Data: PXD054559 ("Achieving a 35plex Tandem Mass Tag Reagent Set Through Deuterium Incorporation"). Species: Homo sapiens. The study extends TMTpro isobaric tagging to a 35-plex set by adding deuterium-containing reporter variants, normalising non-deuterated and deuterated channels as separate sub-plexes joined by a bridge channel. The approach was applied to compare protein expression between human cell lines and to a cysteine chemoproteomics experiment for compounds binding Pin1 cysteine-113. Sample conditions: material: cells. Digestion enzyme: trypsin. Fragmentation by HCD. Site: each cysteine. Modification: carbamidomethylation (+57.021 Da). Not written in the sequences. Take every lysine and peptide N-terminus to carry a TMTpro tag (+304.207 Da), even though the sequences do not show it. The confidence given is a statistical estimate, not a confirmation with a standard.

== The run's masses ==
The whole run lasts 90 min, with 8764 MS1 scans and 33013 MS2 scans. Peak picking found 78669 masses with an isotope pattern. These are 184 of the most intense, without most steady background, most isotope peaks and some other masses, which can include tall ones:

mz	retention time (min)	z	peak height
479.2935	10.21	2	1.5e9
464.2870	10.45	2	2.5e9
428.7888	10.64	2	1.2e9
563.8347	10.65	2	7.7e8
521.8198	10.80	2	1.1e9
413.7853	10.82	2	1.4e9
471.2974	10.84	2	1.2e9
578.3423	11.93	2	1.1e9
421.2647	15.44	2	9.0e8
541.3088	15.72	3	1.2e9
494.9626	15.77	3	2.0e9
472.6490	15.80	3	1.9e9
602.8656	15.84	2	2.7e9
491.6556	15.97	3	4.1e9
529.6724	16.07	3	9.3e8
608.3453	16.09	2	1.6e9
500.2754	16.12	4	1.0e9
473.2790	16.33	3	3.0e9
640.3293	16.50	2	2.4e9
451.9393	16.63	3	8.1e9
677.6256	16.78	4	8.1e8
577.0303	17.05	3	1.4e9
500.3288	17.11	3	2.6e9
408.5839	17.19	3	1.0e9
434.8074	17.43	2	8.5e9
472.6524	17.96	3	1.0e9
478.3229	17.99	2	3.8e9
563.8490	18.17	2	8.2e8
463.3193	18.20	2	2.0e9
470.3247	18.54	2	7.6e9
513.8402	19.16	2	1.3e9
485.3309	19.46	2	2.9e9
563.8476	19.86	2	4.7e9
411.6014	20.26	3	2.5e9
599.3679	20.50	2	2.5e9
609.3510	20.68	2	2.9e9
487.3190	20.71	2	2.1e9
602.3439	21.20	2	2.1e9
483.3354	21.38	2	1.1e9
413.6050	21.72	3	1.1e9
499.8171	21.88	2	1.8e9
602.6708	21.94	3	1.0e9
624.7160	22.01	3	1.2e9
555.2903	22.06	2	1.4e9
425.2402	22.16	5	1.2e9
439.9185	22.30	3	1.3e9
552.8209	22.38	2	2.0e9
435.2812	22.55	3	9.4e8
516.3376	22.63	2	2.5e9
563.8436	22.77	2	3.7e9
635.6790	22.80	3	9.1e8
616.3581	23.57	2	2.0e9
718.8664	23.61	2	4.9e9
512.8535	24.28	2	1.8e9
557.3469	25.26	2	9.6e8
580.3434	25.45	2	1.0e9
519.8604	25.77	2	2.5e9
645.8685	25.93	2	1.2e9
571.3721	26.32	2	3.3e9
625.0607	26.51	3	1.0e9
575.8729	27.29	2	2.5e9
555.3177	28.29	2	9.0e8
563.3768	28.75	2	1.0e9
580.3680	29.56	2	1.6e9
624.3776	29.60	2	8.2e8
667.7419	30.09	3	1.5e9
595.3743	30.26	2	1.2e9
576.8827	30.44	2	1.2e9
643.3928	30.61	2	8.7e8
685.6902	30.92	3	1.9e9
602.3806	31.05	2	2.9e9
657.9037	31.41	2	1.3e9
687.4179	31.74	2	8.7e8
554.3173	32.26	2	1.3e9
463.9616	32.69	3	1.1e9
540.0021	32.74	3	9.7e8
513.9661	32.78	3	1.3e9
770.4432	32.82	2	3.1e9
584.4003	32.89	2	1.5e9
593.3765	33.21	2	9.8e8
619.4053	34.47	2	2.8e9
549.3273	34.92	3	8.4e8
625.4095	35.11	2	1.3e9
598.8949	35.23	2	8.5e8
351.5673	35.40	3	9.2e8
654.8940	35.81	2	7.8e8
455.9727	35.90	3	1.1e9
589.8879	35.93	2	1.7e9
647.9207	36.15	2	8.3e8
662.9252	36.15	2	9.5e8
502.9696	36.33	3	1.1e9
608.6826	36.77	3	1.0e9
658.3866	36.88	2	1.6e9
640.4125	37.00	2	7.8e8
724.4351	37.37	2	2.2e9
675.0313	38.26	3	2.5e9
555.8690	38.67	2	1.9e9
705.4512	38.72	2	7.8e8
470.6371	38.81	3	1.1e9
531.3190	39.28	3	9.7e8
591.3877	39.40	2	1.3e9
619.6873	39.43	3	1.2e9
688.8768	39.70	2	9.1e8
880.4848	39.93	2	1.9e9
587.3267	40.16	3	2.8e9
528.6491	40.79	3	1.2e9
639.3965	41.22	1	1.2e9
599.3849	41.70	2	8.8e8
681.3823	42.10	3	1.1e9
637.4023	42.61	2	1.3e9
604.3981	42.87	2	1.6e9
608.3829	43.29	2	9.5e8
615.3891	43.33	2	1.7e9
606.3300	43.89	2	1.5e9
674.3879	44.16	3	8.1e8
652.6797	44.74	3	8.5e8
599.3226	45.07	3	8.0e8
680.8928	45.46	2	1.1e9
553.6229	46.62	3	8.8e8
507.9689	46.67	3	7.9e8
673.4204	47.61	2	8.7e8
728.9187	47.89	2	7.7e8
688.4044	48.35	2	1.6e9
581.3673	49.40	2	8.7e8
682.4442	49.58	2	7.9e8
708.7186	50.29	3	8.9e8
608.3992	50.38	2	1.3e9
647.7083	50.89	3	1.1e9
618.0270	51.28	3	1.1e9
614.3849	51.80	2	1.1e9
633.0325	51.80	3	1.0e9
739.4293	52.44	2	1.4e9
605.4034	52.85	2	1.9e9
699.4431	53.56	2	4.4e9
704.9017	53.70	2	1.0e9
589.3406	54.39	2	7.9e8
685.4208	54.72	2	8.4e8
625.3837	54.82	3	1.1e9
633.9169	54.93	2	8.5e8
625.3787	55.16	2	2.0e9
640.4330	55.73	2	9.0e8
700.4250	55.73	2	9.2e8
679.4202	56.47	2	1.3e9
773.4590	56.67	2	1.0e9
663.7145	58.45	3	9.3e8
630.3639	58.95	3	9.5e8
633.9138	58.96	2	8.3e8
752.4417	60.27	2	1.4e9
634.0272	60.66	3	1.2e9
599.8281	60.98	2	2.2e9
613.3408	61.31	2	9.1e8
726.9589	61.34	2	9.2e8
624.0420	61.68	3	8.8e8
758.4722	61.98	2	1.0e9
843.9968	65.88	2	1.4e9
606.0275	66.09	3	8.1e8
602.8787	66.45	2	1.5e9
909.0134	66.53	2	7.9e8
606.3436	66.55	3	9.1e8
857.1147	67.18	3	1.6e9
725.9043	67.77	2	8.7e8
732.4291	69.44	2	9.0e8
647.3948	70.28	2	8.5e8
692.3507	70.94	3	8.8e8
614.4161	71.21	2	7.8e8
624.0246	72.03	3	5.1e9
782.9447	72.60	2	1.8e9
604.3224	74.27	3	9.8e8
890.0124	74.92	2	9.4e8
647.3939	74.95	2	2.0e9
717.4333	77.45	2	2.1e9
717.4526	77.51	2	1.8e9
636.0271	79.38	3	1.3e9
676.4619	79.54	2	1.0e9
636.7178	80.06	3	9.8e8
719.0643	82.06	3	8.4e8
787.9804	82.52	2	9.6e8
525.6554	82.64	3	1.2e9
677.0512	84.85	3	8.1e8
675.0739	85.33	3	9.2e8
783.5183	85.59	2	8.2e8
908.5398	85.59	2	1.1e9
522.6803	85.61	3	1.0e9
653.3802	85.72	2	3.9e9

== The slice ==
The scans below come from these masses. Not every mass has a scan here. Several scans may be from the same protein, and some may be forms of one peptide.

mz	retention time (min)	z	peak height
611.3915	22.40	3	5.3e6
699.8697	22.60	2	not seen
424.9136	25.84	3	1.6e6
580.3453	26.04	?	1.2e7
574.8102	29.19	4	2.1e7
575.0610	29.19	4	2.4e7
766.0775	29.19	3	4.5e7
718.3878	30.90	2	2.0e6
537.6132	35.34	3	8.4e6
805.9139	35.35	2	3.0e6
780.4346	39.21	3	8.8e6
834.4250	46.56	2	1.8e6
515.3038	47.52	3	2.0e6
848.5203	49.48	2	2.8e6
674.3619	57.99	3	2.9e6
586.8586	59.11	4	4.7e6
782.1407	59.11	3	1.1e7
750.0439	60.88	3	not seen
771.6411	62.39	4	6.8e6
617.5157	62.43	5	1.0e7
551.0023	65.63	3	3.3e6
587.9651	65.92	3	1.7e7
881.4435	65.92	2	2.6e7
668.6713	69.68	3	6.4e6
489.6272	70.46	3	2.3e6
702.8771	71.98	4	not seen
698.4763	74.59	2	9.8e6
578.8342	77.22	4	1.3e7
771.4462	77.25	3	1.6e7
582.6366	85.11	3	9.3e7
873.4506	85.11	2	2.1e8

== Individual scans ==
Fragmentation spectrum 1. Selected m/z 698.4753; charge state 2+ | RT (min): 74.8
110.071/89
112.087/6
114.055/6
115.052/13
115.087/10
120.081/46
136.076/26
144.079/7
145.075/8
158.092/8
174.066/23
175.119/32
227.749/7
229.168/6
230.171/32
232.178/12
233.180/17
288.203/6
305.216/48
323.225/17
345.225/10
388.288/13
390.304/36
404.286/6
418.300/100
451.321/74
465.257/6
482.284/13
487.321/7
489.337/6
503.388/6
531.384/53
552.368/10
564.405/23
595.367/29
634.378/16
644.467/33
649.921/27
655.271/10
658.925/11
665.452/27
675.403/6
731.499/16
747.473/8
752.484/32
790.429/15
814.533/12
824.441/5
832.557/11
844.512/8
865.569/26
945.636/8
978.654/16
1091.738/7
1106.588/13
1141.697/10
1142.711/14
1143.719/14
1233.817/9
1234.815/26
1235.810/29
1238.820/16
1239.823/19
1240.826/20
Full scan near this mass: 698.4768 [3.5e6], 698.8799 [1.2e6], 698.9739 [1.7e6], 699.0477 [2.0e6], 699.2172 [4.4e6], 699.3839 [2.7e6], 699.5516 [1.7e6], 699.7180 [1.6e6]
Explained peaks: 451.32 = y1 +K | 564.41 = y2 +L | 665.45 = y3 +T | 752.48 = y4 +S | 865.57 = y5 +L | 978.65 = y6 +I | 418.30 = b1 +L | 531.38 = b2 +I | 644.47 = b3 +L | 731.50 = b4 +S | 945.64 = b6 +TL | 814.53 = b5-H2O | 390.30 = a1 | 503.39 = a2 | 305.22 = intact tag
Leading candidate: LILSTLK - 35%; alternatively ILLSTLK - 35%; alternatively LIISTLK - 20%; alternatively LLISTLK - 10%
Source protein: Dynein axonemal assembly factor 5 (DNAAF5, Q86Y56) (or a close relative)

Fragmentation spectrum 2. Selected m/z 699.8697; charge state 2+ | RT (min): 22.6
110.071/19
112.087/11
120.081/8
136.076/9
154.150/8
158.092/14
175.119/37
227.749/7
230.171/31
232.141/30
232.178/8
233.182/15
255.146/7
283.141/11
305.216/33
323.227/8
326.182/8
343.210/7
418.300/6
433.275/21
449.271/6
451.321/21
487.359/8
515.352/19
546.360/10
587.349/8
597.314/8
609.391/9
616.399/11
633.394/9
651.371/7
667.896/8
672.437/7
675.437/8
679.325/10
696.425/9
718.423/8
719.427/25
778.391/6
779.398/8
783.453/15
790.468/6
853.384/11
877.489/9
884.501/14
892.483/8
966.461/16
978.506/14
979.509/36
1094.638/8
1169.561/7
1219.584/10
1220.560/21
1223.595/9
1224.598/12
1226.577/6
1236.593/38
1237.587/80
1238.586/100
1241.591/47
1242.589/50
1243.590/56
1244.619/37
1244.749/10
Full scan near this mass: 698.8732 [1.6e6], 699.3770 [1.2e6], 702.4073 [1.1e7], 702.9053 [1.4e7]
Explained peaks: 175.12 = y1 +R | 232.14 = y2 +G | 853.38 = y8 | 966.46 = y9 +I | 433.28 = b1 +Q | 546.36 = b2 +I | 633.39 = b3 +S | 158.09 = y1-NH3 | 877.49 = b5-NH3 | 112.09 = imm R-NH3 | 120.08 = imm F | 305.22 = intact tag
Leading candidate: QISFNGSEGR - 98%
Source protein: Chromodomain-helicase-DNA-binding protein 1 (CHD1, O14646)
Looks chimeric with: DGSDVIYPAR, charge 2, m/z 698.87; its peaks: 343.21 = y3 | 679.33 = b4 | 718.42 = y6 | 778.39 = b5

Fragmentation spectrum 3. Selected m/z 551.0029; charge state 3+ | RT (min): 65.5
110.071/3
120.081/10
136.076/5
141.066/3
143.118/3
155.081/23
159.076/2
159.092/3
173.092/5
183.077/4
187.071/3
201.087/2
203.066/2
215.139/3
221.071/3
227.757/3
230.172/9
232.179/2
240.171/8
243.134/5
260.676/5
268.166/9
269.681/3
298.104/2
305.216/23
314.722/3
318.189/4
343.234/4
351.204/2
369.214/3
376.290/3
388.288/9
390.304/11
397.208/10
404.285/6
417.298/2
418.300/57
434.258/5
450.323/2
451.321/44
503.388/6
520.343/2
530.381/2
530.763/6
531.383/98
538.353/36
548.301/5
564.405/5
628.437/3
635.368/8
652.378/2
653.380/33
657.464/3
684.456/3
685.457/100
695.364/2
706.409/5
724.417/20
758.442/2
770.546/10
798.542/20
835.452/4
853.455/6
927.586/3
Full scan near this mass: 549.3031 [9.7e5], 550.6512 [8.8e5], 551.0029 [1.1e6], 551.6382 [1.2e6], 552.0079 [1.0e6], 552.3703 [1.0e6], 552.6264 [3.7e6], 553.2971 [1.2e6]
Explained peaks: 451.32 = y1 +K | 538.35 = y2 +S | 269.68 = y2++ | 653.38 = y3 +D | 724.42 = y4 +A | 853.46 = y5 +E | 418.30 = b1 +L | 531.38 = b2 +L | 628.44 = b3 +P | 685.46 = b4 +G | 798.54 = b5 +L | 927.59 = b6 +E | 520.34 = y2-H2O | 260.68 = y2-H2O++ | 635.37 = y3-H2O | 318.19 = y3-H2O++ | 706.41 = y4-H2O | 835.45 = y5-H2O | 390.30 = a1 | 503.39 = a2 | 657.46 = a4 | 770.55 = a5 | 155.08 = PG internal | 159.08 = AD-CO internal | 173.09 = EA-CO internal | 183.08 = EA-H2O internal | 187.07 = AD internal | 201.09 = EA internal | 203.07 = DS internal | 215.14 = LE-CO internal | 243.13 = LE internal | 268.17 = LPG internal | 397.21 = PGLE internal | 305.22 = intact tag
Leading candidate: LLPGLEADSK - 99%
Source protein: Dynein axonemal assembly factor 5 (DNAAF5, Q86Y56)

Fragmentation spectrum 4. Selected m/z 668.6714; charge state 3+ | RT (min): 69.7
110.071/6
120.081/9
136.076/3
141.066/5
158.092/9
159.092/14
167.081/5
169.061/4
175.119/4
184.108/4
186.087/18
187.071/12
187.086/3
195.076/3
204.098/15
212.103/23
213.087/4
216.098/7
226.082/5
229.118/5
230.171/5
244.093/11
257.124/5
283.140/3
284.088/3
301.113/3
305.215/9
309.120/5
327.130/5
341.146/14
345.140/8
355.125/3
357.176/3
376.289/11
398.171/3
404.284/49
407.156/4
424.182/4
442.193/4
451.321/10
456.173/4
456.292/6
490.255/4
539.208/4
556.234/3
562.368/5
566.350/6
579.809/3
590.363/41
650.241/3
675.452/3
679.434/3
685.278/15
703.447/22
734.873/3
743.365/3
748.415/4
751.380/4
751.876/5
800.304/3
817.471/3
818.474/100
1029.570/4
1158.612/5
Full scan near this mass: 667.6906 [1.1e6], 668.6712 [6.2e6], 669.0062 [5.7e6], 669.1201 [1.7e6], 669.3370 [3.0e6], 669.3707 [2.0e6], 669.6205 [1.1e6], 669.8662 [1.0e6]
Explained peaks: 204.10 = y2 +AN | 404.28 = b1 +V | 590.36 = b2 +W | 703.45 = b3 +L | 818.47 = b4 +D | 1029.57 = b6 +PN | 1158.61 = b7 +E | 186.09 = y2-H2O | 187.07 = y2-NH3 | 301.11 = y3-NH3 | 376.29 = a1 | 562.37 = a2 | 675.45 = a3 | 184.11 = PN-CO internal | 212.10 = PN internal | 213.09 = DP internal | 216.10 = TN internal | 226.08 = NE-H2O internal | 229.12 = LD internal | 244.09 = NE internal | 257.12 = ANA internal | 327.13 = DPN internal | 341.15 = PNE internal | 345.14 = NET internal | 357.18 = NEI internal | 442.19 = PNET internal | 456.17 = DPNE internal | 556.23 = PNETN internal | 685.28 = PNETNE internal | 159.09 = imm W | 305.22 = intact tag
Leading candidate: VWLDPNETNEIANAN - 99%
Source protein: Large ribosomal subunit protein eL19 (RPL19, P84098)

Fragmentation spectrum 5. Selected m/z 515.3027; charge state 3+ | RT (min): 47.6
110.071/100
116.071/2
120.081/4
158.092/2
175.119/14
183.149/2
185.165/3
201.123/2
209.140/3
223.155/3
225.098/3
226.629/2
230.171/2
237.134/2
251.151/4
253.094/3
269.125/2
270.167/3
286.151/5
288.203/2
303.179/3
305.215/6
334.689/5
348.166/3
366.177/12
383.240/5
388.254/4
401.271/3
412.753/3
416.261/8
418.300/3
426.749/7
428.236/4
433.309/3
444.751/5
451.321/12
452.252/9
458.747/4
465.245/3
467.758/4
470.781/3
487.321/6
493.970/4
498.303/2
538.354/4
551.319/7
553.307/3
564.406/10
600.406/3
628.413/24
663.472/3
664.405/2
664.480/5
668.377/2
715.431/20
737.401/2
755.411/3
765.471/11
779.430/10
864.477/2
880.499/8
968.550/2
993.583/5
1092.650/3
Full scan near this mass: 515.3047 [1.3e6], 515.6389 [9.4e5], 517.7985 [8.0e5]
Explained peaks: 175.12 = y1 +R | 303.18 = y2 +Q | 416.26 = y3 +I | 628.41 = y5 +LV | 765.47 = y6 +H | 383.24 = y6++ | 880.50 = y7 +D | 993.58 = y8 +L | 1092.65 = y9 +V | 452.25 = b1 +M[+15.9949] | 551.32 = b2 +V | 664.41 = b3 +L | 779.43 = b4 +D | 458.75 = b5++ +H | 158.09 = y1-NH3 | 286.15 = y2-NH3 | 498.30 = y4-NH3 | 487.32 = b2-CH4SO | 600.41 = b3-CH4SO | 715.43 = b4-CH4SO | 493.97 = p-CH4SO+++ | 223.16 = HL-CO internal | 225.10 = DH-CO internal | 251.15 = HL internal | 253.09 = DH internal | 366.18 = LDH internal | 465.25 = VLDH internal | 110.07 = imm H | 305.22 = intact tag
Leading candidate: M[+15.9949]VLDHLVIQR - 99%
Source protein: Chromodomain-helicase-DNA-binding protein 1 (CHD1, O14646) (or a close relative)

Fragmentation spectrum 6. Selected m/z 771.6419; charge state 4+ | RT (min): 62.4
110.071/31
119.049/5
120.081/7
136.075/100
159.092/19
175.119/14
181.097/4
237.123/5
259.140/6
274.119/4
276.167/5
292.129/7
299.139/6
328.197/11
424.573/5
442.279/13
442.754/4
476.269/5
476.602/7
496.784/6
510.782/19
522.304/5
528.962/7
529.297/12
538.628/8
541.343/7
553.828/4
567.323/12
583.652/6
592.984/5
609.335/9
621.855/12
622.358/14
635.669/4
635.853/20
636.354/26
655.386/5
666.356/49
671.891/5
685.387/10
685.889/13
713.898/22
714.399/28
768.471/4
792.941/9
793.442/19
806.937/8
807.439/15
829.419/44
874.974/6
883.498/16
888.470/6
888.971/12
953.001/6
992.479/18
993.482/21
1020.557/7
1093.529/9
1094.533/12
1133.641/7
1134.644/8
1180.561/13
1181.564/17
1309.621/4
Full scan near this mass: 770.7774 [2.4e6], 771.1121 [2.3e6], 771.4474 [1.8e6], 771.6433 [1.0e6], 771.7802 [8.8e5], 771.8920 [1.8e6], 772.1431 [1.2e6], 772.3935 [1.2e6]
Explained peaks: 175.12 = y1 +R | 276.17 = y2 +T | 522.30 = y4 +FV | 609.34 = y5 +S | 666.36 = y6 +G | 829.42 = y7 +Y | 992.48 = y8 +Y | 1093.53 = y9 +T | 1180.56 = y10 +S | 541.34 = b2 +HV | 655.39 = b3 +N | 328.20 = b3++ | 768.47 = b4 +I | 883.50 = b5 +D | 1020.56 = b6 +H | 510.78 = b6++ | 1133.64 = b7 +L | 567.32 = b7++ | 635.85 = b8++ +H | 685.39 = b9++ +V | 713.90 = b10++ +G | 476.27 = b10+++ | 806.94 = b11++ +W | 888.47 = b12++ +Y | 259.14 = y2-NH3 | 292.13 = YQ internal | 110.07 = imm H | 120.08 = imm F | 136.08 = imm Y | 159.09 = imm W | 476.60 = b10+++ 13C | 636.35 = b8++ 13C | 685.89 = b9++ 13C | 714.40 = b10++ 13C | 807.44 = b11++ 13C | 993.48 = y8 13C | 1094.53 = y9 13C | 1134.64 = b7 13C | 1181.56 = y10 13C
Leading candidate: HVNIDHLHVGWYQSTYYGSFVTR - 99%
Source protein: Eukaryotic translation initiation factor 3 subunit H (EIF3H, O15372)

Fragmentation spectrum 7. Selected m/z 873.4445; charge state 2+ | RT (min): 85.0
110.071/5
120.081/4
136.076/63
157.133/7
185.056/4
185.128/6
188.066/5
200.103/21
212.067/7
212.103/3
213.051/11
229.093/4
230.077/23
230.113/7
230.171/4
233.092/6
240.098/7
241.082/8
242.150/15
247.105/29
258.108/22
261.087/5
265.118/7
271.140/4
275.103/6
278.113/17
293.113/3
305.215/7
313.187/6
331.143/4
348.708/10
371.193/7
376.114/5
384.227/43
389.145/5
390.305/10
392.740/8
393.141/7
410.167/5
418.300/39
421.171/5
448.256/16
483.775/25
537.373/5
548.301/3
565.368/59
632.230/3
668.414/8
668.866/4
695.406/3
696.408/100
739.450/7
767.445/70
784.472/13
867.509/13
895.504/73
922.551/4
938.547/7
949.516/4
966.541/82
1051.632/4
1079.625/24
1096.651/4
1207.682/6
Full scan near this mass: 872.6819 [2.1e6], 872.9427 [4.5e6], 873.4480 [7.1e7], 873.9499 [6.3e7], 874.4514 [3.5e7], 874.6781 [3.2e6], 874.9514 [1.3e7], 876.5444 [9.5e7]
Explained peaks: 247.11 = y2 +NN | 410.17 = y3 +Y | 418.30 = b1 +L | 565.37 = b2 +F | 696.41 = b3 +M | 767.45 = b4 +A | 895.50 = b5 +Q | 966.54 = b6 +A | 1079.63 = b7 +L | 1207.68 = b8 +Q | 229.09 = y2-H2O | 230.08 = y2-NH3 | 393.14 = y3-NH3 | 949.52 = b6-NH3 | 390.31 = a1 | 537.37 = a2 | 668.41 = a3 | 739.45 = a4 | 867.51 = a5 | 938.55 = a6 | 1051.63 = a7 | 157.13 = AL-CO internal | 185.13 = AL internal | 200.10 = AQ internal | 230.11 = QE-CO internal | 240.10 = QE-H2O internal | 242.15 = LQ internal | 258.11 = QE internal | 265.12 = EY-CO internal | 271.14 = AQA internal | 275.10 = EY-H2O internal | 278.11 = YN internal | 293.11 = EY internal | 313.19 = QAL internal | 331.14 = MAQ internal | 371.19 = LQE internal | 384.23 = AQAL internal | 421.17 = QEY internal | 120.08 = imm F | 136.08 = imm Y | 305.22 = intact tag
Leading candidate: LFMAQALQEYNN - 99%
Source protein: Eukaryotic translation initiation factor 3 subunit H (EIF3H, O15372)

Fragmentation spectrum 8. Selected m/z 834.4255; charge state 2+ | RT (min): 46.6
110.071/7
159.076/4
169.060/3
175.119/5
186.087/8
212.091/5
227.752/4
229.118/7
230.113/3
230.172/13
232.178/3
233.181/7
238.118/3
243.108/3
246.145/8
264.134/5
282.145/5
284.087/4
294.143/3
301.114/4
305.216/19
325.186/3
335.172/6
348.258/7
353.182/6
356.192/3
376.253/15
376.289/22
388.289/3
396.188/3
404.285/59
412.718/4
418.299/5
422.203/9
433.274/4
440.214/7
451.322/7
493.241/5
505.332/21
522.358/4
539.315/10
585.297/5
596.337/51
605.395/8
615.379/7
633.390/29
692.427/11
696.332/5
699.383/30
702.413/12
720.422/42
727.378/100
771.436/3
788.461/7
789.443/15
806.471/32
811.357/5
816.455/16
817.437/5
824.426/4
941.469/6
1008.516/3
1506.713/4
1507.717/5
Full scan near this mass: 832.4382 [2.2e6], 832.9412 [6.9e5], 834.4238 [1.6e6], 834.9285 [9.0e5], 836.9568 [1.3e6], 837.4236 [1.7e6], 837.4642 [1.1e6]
Explained peaks: 246.15 = y2 +NL | 941.47 = y10 | 376.25 = b1 +A | 539.32 = b2 +Y | 596.34 = b3 +G | 727.38 = b4 +M | 824.43 = b5 +P | 1008.52 = b7 +PS | 229.12 = y2-NH3 | 356.19 = y3-H2O | 348.26 = a1 | 699.38 = a4 | 230.11 = ASA internal | 264.13 = PPS-H2O internal | 282.15 = PPS internal | 353.18 = PPSA internal | 440.21 = PPSAS internal | 305.22 = intact tag
Leading candidate: AYGMPPSASAGQNL - 99%
Source protein: Adenosine deaminase (ADA, P00813)

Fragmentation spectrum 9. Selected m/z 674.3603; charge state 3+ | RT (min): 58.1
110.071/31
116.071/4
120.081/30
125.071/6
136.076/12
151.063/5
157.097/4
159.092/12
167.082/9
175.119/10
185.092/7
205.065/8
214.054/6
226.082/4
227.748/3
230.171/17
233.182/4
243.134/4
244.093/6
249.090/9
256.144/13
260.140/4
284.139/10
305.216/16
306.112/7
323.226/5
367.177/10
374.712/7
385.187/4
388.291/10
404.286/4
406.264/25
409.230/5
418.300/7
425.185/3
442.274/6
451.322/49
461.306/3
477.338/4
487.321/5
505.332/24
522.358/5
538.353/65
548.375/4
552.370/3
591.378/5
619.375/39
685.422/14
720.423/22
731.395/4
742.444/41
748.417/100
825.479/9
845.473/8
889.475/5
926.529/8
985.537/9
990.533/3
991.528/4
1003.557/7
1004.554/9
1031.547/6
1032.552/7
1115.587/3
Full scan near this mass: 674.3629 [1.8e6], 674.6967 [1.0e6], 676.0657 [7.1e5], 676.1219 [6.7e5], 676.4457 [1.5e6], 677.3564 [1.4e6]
Explained peaks: 451.32 = y1 +K | 538.35 = y2 +S | 685.42 = y3 +F | 742.44 = y4 +G | 889.48 = y5 +M[+15.9949] | 990.53 = y6 +T | 406.26 = b1 +T | 505.33 = b2 +V | 619.38 = b3 +N | 748.42 = b4 +E | 845.47 = b5 +P | 1031.55 = b6 +W | 825.48 = y5-CH4SO | 926.53 = y6-CH4SO | 487.32 = b2-H2O | 731.40 = b4-NH3 | 477.34 = a2 | 591.38 = a3 | 720.42 = a4 | 1003.56 = a6 | 205.07 = M[+15.9949]G internal | 226.08 = NE-H2O internal | 244.09 = NE internal | 249.09 = TM[+15.9949] internal | 256.14 = PW-CO internal | 284.14 = PW internal | 306.11 = TM[+15.9949]G internal | 367.18 = PWT-H2O internal | 385.19 = PWT internal | 120.08 = imm F | 159.09 = imm W | 305.22 = intact tag | 1032.55 = b6 13C
Leading candidate: TVNEPWTM[+15.9949]GFSK - 99%
Source protein: Cap-specific mRNA (nucleoside-2'-O-)-methyltransferase 1 (CMTR1, Q8N1G2)

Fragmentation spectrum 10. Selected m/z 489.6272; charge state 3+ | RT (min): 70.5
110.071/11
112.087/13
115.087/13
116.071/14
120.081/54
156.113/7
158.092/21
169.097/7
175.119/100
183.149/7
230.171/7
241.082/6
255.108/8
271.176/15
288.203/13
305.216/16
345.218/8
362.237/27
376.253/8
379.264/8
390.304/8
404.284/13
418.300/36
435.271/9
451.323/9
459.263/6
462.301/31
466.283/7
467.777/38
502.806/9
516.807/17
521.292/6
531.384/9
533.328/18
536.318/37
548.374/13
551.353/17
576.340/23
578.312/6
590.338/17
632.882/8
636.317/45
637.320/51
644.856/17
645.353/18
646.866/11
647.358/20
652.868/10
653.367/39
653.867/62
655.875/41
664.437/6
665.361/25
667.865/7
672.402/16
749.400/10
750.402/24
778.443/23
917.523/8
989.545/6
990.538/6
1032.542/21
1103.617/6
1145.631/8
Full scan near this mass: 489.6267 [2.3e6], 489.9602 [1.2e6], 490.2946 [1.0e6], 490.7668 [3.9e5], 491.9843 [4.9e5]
Explained peaks: 175.12 = y1 +R | 288.20 = y2 +L | 435.27 = y3 +F | 536.32 = y4 +T | 665.36 = y5 +E | 778.44 = y6 +L | 467.78 = y7++ +R | 418.30 = b1 +L | 533.33 = b2 +D | 345.22 = b3++ +R | 466.28 = b5++ +LE | 516.81 = b6++ +T | 590.34 = b7++ +F | 158.09 = y1-NH3 | 271.18 = y2-NH3 | 647.36 = y5-H2O | 917.52 = y7-NH3 | 459.26 = y7-NH3++ | 1032.54 = y8-NH3 | 672.40 = b3-NH3 | 390.30 = a1 | 112.09 = imm R-NH3 | 120.08 = imm F | 305.22 = intact tag
Leading candidate: LDRLETFLR - 99%
Source protein: Supervillin (SVIL, O95425)

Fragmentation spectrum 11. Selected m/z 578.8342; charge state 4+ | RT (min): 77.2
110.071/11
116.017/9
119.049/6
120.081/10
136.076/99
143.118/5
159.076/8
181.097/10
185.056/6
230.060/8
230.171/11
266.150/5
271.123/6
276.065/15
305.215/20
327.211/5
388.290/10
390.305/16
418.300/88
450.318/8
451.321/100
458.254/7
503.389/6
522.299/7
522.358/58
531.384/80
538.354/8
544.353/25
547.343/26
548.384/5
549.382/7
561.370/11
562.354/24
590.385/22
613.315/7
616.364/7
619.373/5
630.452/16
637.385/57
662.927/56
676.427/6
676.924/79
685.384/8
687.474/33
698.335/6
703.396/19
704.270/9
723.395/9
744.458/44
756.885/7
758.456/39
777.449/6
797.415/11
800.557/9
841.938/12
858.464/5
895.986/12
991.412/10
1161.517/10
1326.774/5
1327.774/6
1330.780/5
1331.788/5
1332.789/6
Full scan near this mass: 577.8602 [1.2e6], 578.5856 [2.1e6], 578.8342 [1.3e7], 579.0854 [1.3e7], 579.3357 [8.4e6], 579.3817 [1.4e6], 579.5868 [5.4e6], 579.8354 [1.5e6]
Explained peaks: 451.32 = y1 +K | 522.36 = y2 +A | 637.39 = y3 +D | 797.42 = y4 +C | 613.32 = y8++ | 756.89 = y10++ +MR | 841.94 = y12++ +GL | 418.30 = b1 +L | 531.38 = b2 +I | 630.45 = b3 +V | 687.47 = b4 +G | 800.56 = b5 +L | 544.35 = b7++ +MR | 676.92 = b10++ +PPA | 758.46 = b11++ +Y | 895.99 = b13++ +CD | 619.37 = y3-H2O | 390.31 = a1 | 503.39 = a2 | 266.15 = PPA internal | 276.07 = CD internal | 458.25 = GLMR internal | 704.27 = PPAYCD internal | 136.08 = imm Y | 305.22 = intact tag
Leading candidate: LIVGLMRPPAYCDAK - 99%
Source protein: Annexin A6 (ANXA6, P08133)

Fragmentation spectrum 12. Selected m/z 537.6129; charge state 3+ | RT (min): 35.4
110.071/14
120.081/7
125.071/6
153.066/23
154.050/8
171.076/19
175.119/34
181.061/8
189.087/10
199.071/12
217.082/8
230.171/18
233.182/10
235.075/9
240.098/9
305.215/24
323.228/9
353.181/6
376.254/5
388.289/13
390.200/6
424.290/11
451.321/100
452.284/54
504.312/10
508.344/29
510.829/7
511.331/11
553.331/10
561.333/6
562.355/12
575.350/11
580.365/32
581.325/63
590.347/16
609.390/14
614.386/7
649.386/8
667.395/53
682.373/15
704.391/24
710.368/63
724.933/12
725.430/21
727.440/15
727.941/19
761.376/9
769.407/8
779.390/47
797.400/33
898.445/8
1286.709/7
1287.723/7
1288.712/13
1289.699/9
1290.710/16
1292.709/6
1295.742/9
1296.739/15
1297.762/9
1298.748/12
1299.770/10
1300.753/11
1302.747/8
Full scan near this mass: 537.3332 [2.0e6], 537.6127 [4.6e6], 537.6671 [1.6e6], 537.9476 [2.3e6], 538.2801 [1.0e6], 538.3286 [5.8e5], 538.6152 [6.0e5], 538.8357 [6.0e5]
Explained peaks: 451.32 = y1 +K | 580.37 = y2 +E | 667.40 = y3 +S | 452.28 = b1 +F | 581.33 = b2 +E | 710.37 = b3 +E | 797.40 = b4 +S | 562.36 = y2-H2O | 649.39 = y3-H2O | 779.39 = b4-H2O | 424.29 = a1 | 553.33 = a2 | 682.37 = a3 | 769.41 = a4 | 189.09 = ES-CO internal | 199.07 = ES-H2O internal | 217.08 = ES internal | 235.08 = SM[+15.9949] internal | 120.08 = imm F | 305.22 = intact tag
Leading candidate: FEESM[+15.9949]SEK - 99%
Source protein: Golgi apparatus protein 1 (GLG1, Q92896)

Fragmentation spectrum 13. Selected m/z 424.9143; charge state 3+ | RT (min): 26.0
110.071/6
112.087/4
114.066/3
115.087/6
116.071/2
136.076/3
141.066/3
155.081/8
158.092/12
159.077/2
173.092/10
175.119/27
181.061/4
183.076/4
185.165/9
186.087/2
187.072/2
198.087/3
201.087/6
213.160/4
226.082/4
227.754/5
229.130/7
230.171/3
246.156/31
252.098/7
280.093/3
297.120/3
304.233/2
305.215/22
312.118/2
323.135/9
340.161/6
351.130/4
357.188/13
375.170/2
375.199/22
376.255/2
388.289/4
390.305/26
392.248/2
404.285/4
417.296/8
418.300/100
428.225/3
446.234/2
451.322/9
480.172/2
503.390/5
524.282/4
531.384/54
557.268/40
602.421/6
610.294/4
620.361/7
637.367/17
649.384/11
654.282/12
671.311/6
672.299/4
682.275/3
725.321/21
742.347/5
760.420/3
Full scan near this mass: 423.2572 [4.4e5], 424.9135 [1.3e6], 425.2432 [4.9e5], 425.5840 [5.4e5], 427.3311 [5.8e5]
Explained peaks: no assignments
Leading candidate: no confident match

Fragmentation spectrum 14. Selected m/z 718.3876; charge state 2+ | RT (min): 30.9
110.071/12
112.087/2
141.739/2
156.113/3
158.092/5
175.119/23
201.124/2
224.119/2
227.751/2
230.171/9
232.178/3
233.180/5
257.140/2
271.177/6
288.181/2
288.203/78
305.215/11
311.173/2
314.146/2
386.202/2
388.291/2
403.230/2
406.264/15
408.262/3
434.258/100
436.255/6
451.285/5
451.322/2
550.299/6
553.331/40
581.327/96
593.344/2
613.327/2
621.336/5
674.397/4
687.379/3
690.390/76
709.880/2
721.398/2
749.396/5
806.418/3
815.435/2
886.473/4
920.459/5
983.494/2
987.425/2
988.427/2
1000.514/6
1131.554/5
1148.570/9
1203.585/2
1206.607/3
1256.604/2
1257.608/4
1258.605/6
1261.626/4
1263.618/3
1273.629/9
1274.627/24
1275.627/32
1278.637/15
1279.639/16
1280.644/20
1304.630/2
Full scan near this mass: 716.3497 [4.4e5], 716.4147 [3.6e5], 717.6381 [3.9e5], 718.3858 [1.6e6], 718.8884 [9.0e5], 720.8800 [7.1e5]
Explained peaks: 175.12 = y1 +R | 288.20 = y2 +L | 403.23 = y3 +D | 687.38 = y6 +GNL | 815.44 = y7 +Q | 886.47 = y8 +A | 1000.51 = y9 +N | 436.26 = b1 +M | 550.30 = b2 +N | 621.34 = b3 +A | 749.40 = b4 +Q | 806.42 = b5 +G | 920.46 = b6 +N | 1148.57 = b8 +LD | 158.09 = y1-NH3 | 271.18 = y2-NH3 | 386.20 = y3-NH3 | 613.33 = y5-NH3 | 983.49 = y9-NH3 | 1131.55 = b8-NH3 | 408.26 = a1 | 593.34 = a3 | 721.40 = a4 | 709.88 = p-NH3++ | 314.15 = NAQ internal | 112.09 = imm R-NH3 | 305.22 = intact tag
Leading candidate: MNAQGNLDLR - 99%
Source protein: Supervillin (SVIL, O95425)

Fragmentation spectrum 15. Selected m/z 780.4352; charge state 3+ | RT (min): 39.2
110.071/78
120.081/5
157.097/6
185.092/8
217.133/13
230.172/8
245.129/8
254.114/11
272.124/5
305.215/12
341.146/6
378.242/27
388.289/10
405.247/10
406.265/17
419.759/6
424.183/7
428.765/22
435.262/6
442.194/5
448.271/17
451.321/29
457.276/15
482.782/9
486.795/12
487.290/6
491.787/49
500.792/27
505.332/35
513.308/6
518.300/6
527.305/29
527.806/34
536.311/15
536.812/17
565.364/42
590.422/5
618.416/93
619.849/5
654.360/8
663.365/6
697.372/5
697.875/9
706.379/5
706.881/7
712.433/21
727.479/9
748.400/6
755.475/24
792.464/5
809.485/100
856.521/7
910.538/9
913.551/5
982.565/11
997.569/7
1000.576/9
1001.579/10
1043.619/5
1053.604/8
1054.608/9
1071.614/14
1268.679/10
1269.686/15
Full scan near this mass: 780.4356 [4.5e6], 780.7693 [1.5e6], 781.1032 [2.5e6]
Explained peaks: 451.32 = y1 +K | 565.36 = y2 +N | 712.43 = y3 +F | 809.49 = y4 +P | 405.25 = y4++ | 910.54 = y5 +T | 997.57 = y6 +S | 1268.68 = y9 +PSS | 406.27 = b1 +T | 505.33 = b2 +V | 618.42 = b3 +L | 755.48 = b4 +H | 378.24 = b4++ | 856.52 = b5 +T | 428.77 = b5++ | 913.55 = b6 +G | 457.28 = b6++ | 1000.58 = b7 +S | 500.79 = b7++ | 1071.61 = b8 +A | 536.31 = b8++ | 792.46 = y4-NH3 | 419.76 = b5-H2O++ | 448.27 = b6-H2O++ | 982.57 = b7-H2O | 491.79 = b7-H2O++ | 1053.60 = b8-H2O | 527.31 = b8-H2O++ | 706.38 = b12-H2O++ | 590.42 = a3 | 727.48 = a4 | 1043.62 = a8 | 157.10 = PS-CO internal | 185.09 = PS internal | 217.13 = PF-CO internal | 245.13 = PF internal | 254.11 = PSS-H2O internal | 272.12 = PSS internal | 110.07 = imm H | 120.08 = imm F | 305.22 = intact tag | 527.81 = b8-H2O++ 13C | 536.81 = b8++ 13C | 706.88 = b12-H2O++ 13C | 1001.58 = b7 13C | 1054.61 = b8-H2O 13C | 1269.69 = y9 13C
Leading candidate: TVLHTGSAPSSSTPFNK - 99%
Source protein: Chromodomain-helicase-DNA-binding protein 1 (CHD1, O14646)

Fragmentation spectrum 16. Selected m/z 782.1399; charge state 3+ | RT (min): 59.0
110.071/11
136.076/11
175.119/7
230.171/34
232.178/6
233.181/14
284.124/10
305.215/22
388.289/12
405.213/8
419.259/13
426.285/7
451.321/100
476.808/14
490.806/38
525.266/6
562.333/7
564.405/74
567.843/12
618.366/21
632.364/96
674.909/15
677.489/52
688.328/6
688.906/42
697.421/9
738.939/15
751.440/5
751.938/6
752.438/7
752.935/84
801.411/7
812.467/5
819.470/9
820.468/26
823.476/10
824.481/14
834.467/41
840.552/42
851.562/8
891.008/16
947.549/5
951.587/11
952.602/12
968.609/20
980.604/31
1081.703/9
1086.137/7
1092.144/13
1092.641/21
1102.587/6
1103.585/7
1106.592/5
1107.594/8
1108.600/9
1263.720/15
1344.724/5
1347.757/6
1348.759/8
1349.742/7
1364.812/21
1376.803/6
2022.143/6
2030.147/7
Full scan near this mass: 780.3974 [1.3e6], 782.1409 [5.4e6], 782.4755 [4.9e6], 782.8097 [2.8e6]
Explained peaks: 451.32 = y1 +K | 564.41 = y2 +I | 677.49 = y3 +L | 840.55 = y4 +Y | 968.61 = y5 +Q | 1081.70 = y6 +I | 1364.81 = y9 +PGE | 419.26 = b1 +N | 851.56 = b2 +K | 426.29 = b2++ | 980.60 = b3 +E | 490.81 = b3++ | 567.84 = b5++ +PG | 1263.72 = b6 +E | 632.36 = b6++ | 1376.80 = b7 +I | 688.91 = b7++ | 752.94 = b8++ +Q | 834.47 = b9++ +Y | 891.01 = b10++ +L | 947.55 = b11++ +I | 951.59 = y5-NH3 | 952.60 = a3 | 284.12 = EPG internal | 405.21 = IQY internal | 525.27 = PGEIQ internal | 688.33 = PGEIQY internal | 136.08 = imm Y | 305.22 = intact tag
Leading candidate: NKEPGEIQYLIK - 99%
Source protein: Chromodomain-helicase-DNA-binding protein 1 (CHD1, O14646)

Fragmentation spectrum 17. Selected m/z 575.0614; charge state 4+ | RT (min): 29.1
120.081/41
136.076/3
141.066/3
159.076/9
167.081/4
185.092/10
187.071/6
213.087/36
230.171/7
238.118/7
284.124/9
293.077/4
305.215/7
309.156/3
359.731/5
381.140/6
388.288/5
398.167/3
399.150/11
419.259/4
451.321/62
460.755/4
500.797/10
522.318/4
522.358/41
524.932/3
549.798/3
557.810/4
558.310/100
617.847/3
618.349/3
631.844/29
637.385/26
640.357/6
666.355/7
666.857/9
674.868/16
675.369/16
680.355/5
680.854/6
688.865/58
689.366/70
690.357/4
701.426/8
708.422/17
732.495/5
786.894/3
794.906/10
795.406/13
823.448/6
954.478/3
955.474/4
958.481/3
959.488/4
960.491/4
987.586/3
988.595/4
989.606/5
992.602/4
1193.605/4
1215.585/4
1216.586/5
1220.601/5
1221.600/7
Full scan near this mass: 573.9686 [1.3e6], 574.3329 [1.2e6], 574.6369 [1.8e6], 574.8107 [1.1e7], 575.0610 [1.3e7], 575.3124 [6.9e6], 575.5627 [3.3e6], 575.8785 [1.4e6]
Explained peaks: 451.32 = y1 +K | 522.36 = y2 +A | 637.39 = y3 +D | 708.42 = y4 +A | 823.45 = y5 +D | 460.76 = y6++ +P | 359.73 = b4++ | 500.80 = b7++ +PAN | 558.31 = b8++ +D | 631.84 = b9++ +F | 688.87 = b10++ +N | 794.91 = b12++ +PD | 959.49 = y15-NH3++ | 701.43 = b4-NH3 | 549.80 = b8-NH3++ | 680.36 = b10-NH3++ | 159.08 = DA-CO internal | 185.09 = PD-CO internal | 187.07 = DA internal | 213.09 = PD internal | 284.12 = PDA internal | 398.17 = PAND internal | 399.15 = PDAD internal | 120.08 = imm F | 305.22 = intact tag | 680.85 = b10-NH3++ 13C | 689.37 = b10++ 13C | 795.41 = b12++ 13C
Leading candidate: GTVRPANDFNPDADAK at M+1 - 99%
Source protein: Annexin A6 (ANXA6, P08133)

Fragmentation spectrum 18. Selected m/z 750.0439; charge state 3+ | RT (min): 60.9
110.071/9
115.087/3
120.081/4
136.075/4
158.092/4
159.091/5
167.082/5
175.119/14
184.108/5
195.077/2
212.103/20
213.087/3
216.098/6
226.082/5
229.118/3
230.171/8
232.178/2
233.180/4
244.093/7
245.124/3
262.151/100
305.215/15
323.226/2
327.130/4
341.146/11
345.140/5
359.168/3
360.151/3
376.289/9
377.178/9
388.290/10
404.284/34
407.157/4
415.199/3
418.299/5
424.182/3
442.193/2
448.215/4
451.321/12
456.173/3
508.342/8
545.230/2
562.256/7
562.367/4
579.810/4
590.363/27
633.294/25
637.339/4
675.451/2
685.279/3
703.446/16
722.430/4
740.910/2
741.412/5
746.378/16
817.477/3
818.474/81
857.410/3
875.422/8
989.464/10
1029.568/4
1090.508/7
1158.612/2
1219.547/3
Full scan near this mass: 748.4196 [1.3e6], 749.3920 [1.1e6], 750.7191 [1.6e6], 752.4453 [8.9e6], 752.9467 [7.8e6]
Relative to scan 4, this peptide measures about 244.12 Da heavier. Recurring here: that scan's b1, b2, b3, b4, b6 and b7. Moved by the same mass: that scan's y2 to 448.22 (y4 here).
Explained peaks: 175.12 = y1 +R | 262.15 = y2 +S | 377.18 = y3 +N[+0.9840] | 448.22 = y4 +A | 562.26 = y5 +N | 633.29 = y6 +A | 746.38 = y7 +I | 875.42 = y8 +E | 989.46 = y9 +N | 1090.51 = y10 +T | 1219.55 = y11 +E | 404.28 = b1 +V | 590.36 = b2 +W | 703.45 = b3 +L | 818.47 = b4 +D | 1029.57 = b6 +PN | 1158.61 = b7 +E | 158.09 = y1-NH3 | 245.12 = y2-NH3 | 359.17 = y3-H2O | 360.15 = y3-NH3 | 216.10 = y4-NH3++ | 545.23 = y5-NH3 | 857.41 = y8-H2O | 376.29 = a1 | 562.37 = a2 | 675.45 = a3 | 184.11 = PN-CO internal | 212.10 = PN internal | 213.09 = DP internal | 226.08 = NE-H2O internal | 229.12 = LD internal | 244.09 = NE internal | 327.13 = DPN internal | 341.15 = PNE internal | 345.14 = NET internal | 415.20 = WLD internal | 442.19 = PNET internal | 456.17 = DPNE internal | 685.28 = PNETNE internal | 159.09 = imm W | 305.22 = intact tag
Leading candidate: VWLDPNETNEIANAN[+0.9840]SR - 99%
Source protein: Large ribosomal subunit protein eL19 (RPL19, P84098)

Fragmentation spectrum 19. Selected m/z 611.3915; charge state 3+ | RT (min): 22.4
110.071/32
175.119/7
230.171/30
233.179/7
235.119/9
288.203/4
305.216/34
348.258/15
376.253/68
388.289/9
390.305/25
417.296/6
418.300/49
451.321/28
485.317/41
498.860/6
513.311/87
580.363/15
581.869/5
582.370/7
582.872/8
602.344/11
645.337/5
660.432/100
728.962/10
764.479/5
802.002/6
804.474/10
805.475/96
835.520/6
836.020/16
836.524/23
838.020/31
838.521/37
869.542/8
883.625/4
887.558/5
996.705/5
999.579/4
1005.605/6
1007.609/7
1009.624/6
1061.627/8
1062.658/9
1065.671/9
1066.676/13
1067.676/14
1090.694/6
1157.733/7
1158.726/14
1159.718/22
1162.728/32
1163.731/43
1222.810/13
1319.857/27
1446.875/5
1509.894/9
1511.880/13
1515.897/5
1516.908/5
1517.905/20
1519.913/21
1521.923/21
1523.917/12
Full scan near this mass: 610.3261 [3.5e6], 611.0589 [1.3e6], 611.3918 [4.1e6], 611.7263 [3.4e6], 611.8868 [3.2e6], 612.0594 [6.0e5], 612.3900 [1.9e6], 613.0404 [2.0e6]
Explained peaks: 451.32 = y1 +K | 883.63 = y2 +K | 996.71 = y3 +L | 498.86 = y3++ | 1222.81 = y5 +PE | 1319.86 = y6 +P | 660.43 = y6++ | 728.96 = y7++ +H | 376.25 = b1 +A | 513.31 = b2 +H | 348.26 = a1 | 485.32 = a2 | 582.37 = a3 | 869.54 = PPELK internal | 110.07 = imm H | 305.22 = intact tag
Leading candidate: AHPPELKK - 99%
Source protein: Putative small nuclear ribonucleoprotein G-like protein 15 (SNRPGP15, A8MWD9) (or a close relative)

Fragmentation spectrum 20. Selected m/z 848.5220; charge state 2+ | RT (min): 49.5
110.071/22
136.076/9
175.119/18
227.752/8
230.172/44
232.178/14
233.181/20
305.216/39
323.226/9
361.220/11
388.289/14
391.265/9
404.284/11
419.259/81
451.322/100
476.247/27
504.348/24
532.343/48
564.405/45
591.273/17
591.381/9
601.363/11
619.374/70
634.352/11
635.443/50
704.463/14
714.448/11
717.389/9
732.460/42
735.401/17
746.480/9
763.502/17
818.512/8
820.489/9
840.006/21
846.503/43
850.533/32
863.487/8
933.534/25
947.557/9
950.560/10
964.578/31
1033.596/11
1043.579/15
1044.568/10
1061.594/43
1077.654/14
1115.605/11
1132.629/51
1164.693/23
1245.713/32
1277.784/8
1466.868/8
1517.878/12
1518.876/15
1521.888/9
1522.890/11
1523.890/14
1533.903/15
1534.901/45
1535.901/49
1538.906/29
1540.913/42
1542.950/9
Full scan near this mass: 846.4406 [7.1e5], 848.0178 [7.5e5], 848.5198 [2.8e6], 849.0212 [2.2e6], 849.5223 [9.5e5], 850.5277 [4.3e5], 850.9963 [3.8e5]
Explained peaks: 451.32 = y1 +K | 564.41 = y2 +L | 635.44 = y3 +A | 763.50 = y4 +Q | 850.53 = y5 +S | 964.58 = y6 +N | 1077.65 = y7 +L | 1164.69 = y8 +S | 1277.78 = y9 +L | 419.26 = b1 +N | 532.34 = b2 +L | 619.37 = b3 +S | 732.46 = b4 +L | 846.50 = b5 +N | 933.53 = b6 +S | 1061.59 = b7 +Q | 1132.63 = b8 +A | 1245.71 = b9 +L | 746.48 = y4-NH3 | 947.56 = y6-NH3 | 601.36 = b3-H2O | 714.45 = b4-H2O | 1043.58 = b7-H2O | 1044.57 = b7-NH3 | 1115.61 = b8-NH3 | 391.27 = a1 | 504.35 = a2 | 591.38 = a3 | 704.46 = a4 | 818.51 = a5 | 1033.60 = a7 | 840.01 = p-NH3++ | 305.22 = intact tag
Leading candidate: NLSLNSQALK - 99%
Source protein: G2/M phase-specific E3 ubiquitin-protein ligase (G2E3, Q7L622)

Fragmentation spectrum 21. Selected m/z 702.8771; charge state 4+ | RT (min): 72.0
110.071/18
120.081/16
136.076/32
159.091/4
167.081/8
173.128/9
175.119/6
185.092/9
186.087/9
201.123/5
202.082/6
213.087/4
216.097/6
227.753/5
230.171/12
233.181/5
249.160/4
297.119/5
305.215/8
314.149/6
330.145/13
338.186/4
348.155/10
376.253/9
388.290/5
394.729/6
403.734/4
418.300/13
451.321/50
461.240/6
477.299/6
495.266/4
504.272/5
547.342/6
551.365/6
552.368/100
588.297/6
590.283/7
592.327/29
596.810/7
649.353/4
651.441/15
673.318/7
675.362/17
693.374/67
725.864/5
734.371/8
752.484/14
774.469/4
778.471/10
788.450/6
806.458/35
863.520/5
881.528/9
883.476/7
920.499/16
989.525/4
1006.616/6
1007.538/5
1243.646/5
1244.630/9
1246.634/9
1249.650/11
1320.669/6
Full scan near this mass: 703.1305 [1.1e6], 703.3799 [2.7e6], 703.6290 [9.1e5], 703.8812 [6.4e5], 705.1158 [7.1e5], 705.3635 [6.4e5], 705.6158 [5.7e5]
Explained peaks: 451.32 = y1 +K | 552.37 = y2 +T | 651.44 = y3 +V | 752.48 = y4 +T | 881.53 = y5 +E | 376.25 = b1 +A | 477.30 = b2 +T | 592.33 = b3 +D | 693.37 = b4 +T | 806.46 = b5 +I | 920.50 = b6 +N | 1007.54 = b7 +S | 1320.67 = b10 +QGQ | 863.52 = y5-H2O | 675.36 = b4-H2O | 788.45 = b5-H2O | 989.53 = b7-H2O | 167.08 = PS-H2O internal | 173.13 = TV-CO internal | 185.09 = PS internal | 186.09 = QG internal | 201.12 = TV internal | 202.08 = NS internal | 216.10 = SQ internal | 314.15 = QGQ internal | 330.15 = PSY-H2O internal | 348.16 = PSY internal | 461.24 = PSYL internal | 590.28 = PSYLE internal | 120.08 = imm F | 136.08 = imm Y | 305.22 = intact tag
Leading candidate: ATDTINSQGQFPSYLETVTK - 99%
Source protein: Dynein axonemal assembly factor 5 (DNAAF5, Q86Y56)

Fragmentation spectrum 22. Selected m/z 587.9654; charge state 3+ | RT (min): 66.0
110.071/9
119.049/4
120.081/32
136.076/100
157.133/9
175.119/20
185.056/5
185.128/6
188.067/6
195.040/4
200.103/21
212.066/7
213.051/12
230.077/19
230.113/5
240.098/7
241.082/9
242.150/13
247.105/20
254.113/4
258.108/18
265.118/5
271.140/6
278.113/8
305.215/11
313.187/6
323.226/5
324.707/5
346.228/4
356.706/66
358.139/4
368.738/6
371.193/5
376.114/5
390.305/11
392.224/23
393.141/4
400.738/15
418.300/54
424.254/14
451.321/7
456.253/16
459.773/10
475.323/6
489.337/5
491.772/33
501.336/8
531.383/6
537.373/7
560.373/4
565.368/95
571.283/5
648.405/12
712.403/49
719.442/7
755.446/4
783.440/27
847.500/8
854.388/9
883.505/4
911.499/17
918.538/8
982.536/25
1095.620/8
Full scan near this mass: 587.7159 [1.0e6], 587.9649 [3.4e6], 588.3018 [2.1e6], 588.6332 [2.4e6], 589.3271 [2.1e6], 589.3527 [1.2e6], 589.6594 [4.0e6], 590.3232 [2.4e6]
Against scan 7, the neutral mass is about 16.00 Da heavier. Recurring here: that scan's b1, b2 and y2. Moved by the same mass: scan 7's b3 to 712.40, b4 to 783.44, b5 to 911.50, b6 to 982.54, b7 to 1095.62.
Explained peaks: 247.11 = y2 +NN | 418.30 = b1 +L | 565.37 = b2 +F | 712.40 = b3 +M[+15.9949] | 783.44 = b4 +A | 911.50 = b5 +Q | 982.54 = b6 +A | 1095.62 = b7 +L | 230.08 = y2-NH3 | 393.14 = y3-NH3 | 648.41 = b3-CH4SO | 719.44 = b4-CH4SO | 847.50 = b5-CH4SO | 918.54 = b6-CH4SO | 390.31 = a1 | 537.37 = a2 | 755.45 = a4 | 883.51 = a5 | 157.13 = AL-CO internal | 185.13 = AL internal | 200.10 = AQ internal | 230.11 = QE-CO internal | 240.10 = QE-H2O internal | 242.15 = LQ internal | 258.11 = QE internal | 271.14 = AQA internal | 278.11 = YN internal | 313.19 = QAL internal | 371.19 = LQE internal | 120.08 = imm F | 136.08 = imm Y | 305.22 = intact tag
Leading candidate: LFM[+15.9949]AQALQEYNN - 99%
Source protein: Eukaryotic translation initiation factor 3 subunit H (EIF3H, O15372)

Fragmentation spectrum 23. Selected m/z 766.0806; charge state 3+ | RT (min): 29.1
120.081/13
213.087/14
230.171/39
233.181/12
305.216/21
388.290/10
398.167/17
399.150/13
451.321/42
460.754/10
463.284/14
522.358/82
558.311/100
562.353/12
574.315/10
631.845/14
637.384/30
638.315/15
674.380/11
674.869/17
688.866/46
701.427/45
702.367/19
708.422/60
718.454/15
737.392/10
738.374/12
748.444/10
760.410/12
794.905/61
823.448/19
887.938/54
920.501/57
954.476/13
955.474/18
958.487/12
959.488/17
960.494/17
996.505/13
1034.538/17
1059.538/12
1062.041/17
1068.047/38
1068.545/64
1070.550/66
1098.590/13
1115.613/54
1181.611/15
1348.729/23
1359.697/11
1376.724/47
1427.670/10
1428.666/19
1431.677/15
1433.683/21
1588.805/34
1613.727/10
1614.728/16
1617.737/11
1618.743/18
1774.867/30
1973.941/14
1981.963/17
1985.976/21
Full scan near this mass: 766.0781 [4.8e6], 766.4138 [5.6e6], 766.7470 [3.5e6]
Explained peaks: 451.32 = y1 +K | 522.36 = y2 +A | 637.38 = y3 +D | 708.42 = y4 +A | 823.45 = y5 +D | 920.50 = y6 +P | 460.75 = y6++ | 1034.54 = y7 +N | 1181.61 = y8 +F | 463.28 = b2 +GT | 562.35 = b3 +V | 718.45 = b4 +R | 1115.61 = b8 | 558.31 = b8++ | 631.85 = b9++ +F | 1376.72 = b10 +N | 688.87 = b10++ | 737.39 = b11++ +P | 1588.81 = b12 +D | 794.91 = b12++ | 1774.87 = b14 +AD | 887.94 = b14++ | 959.49 = y15-NH3++ | 701.43 = b4-NH3 | 1098.59 = b8-NH3 | 1359.70 = b10-NH3 | 1348.73 = a10 | 213.09 = PD internal | 398.17 = PAND internal | 399.15 = PDAD internal | 120.08 = imm F | 305.22 = intact tag
Leading candidate: GTVRPANDFNPDADAK - 99%
Source protein: Annexin A6 (ANXA6, P08133)

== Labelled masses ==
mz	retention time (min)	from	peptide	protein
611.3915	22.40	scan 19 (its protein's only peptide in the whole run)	AHPPELKK	SNRPGP15 (or a close relative) (rests on one peptide)
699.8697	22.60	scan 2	QISFNGSEGR	CHD1
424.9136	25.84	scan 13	not assigned	-
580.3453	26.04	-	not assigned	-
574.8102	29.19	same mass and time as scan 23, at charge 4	GTVRPANDFNPDADAK	ANXA6
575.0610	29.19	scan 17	GTVRPANDFNPDADAK at M+1	ANXA6
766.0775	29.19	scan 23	GTVRPANDFNPDADAK	ANXA6
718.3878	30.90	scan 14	MNAQGNLDLR	SVIL
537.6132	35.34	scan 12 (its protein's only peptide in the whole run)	FEESM[+15.9949]SEK	GLG1 (rests on one peptide)
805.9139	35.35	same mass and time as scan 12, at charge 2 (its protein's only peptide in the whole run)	FEESM[+15.9949]SEK	GLG1 (rests on one peptide)
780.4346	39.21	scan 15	TVLHTGSAPSSSTPFNK	CHD1
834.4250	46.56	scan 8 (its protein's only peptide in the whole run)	AYGMPPSASAGQNL	ADA (rests on one peptide)
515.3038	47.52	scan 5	M[+15.9949]VLDHLVIQR	CHD1 (or a close relative)
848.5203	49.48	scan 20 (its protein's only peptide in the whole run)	NLSLNSQALK	G2E3 (rests on one peptide)
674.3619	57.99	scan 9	TVNEPWTM[+15.9949]GFSK	CMTR1
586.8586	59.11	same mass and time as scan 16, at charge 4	NKEPGEIQYLIK	CHD1
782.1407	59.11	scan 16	NKEPGEIQYLIK	CHD1
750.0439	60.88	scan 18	VWLDPNETNEIANAN[+0.9840]SR	RPL19
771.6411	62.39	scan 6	HVNIDHLHVGWYQSTYYGSFVTR	EIF3H
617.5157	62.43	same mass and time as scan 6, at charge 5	HVNIDHLHVGWYQSTYYGSFVTR	EIF3H
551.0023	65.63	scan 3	LLPGLEADSK	DNAAF5
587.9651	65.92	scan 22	LFM[+15.9949]AQALQEYNN	EIF3H
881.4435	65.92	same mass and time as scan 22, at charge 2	LFM[+15.9949]AQALQEYNN	EIF3H
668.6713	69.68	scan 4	VWLDPNETNEIANAN	RPL19
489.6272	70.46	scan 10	LDRLETFLR	SVIL
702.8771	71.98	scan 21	ATDTINSQGQFPSYLETVTK	DNAAF5
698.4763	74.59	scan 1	LILSTLK (I or L uncertain)	DNAAF5 (or a close relative)
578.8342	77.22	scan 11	LIVGLMRPPAYCDAK	ANXA6
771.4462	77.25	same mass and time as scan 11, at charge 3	LIVGLMRPPAYCDAK	ANXA6
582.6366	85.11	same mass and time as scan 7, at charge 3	LFMAQALQEYNN	EIF3H
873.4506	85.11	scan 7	LFMAQALQEYNN	EIF3H

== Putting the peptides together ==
- Scans 1, 3 and 21: 3 peptides of Dynein axonemal assembly factor 5 (DNAAF5, Q86Y56). These scans cover residues 34-43, 439-445 and 636-655 of its 855 residues. 1 of the peptides could also come from a close relative.
- Scans 2, 5, 15 and 16: 4 peptides of Chromodomain-helicase-DNA-binding protein 1 (CHD1, O14646). These scans cover residues 310-321, 930-939, 946-962 and 1079-1088 of its 1710 residues. 1 of the peptides could also come from a close relative.
- Scans 4 and 18: 2 peptides of Large ribosomal subunit protein eL19 (RPL19, P84098). These scans cover residues 22-38 of its 196 residues.
- Scans 6, 7 and 22: 2 peptides of Eukaryotic translation initiation factor 3 subunit H (EIF3H, O15372). These scans cover residues 109-131 and 341-352 of its 352 residues.
- Scans 10 and 14: 2 peptides of Supervillin (SVIL, O95425). These scans cover residues 1023-1032 and 1267-1275 of its 2214 residues.
- Scans 11, 17 and 23: 2 peptides of Annexin A6 (ANXA6, P08133). These scans cover residues 85-99 and 355-370 of its 673 residues.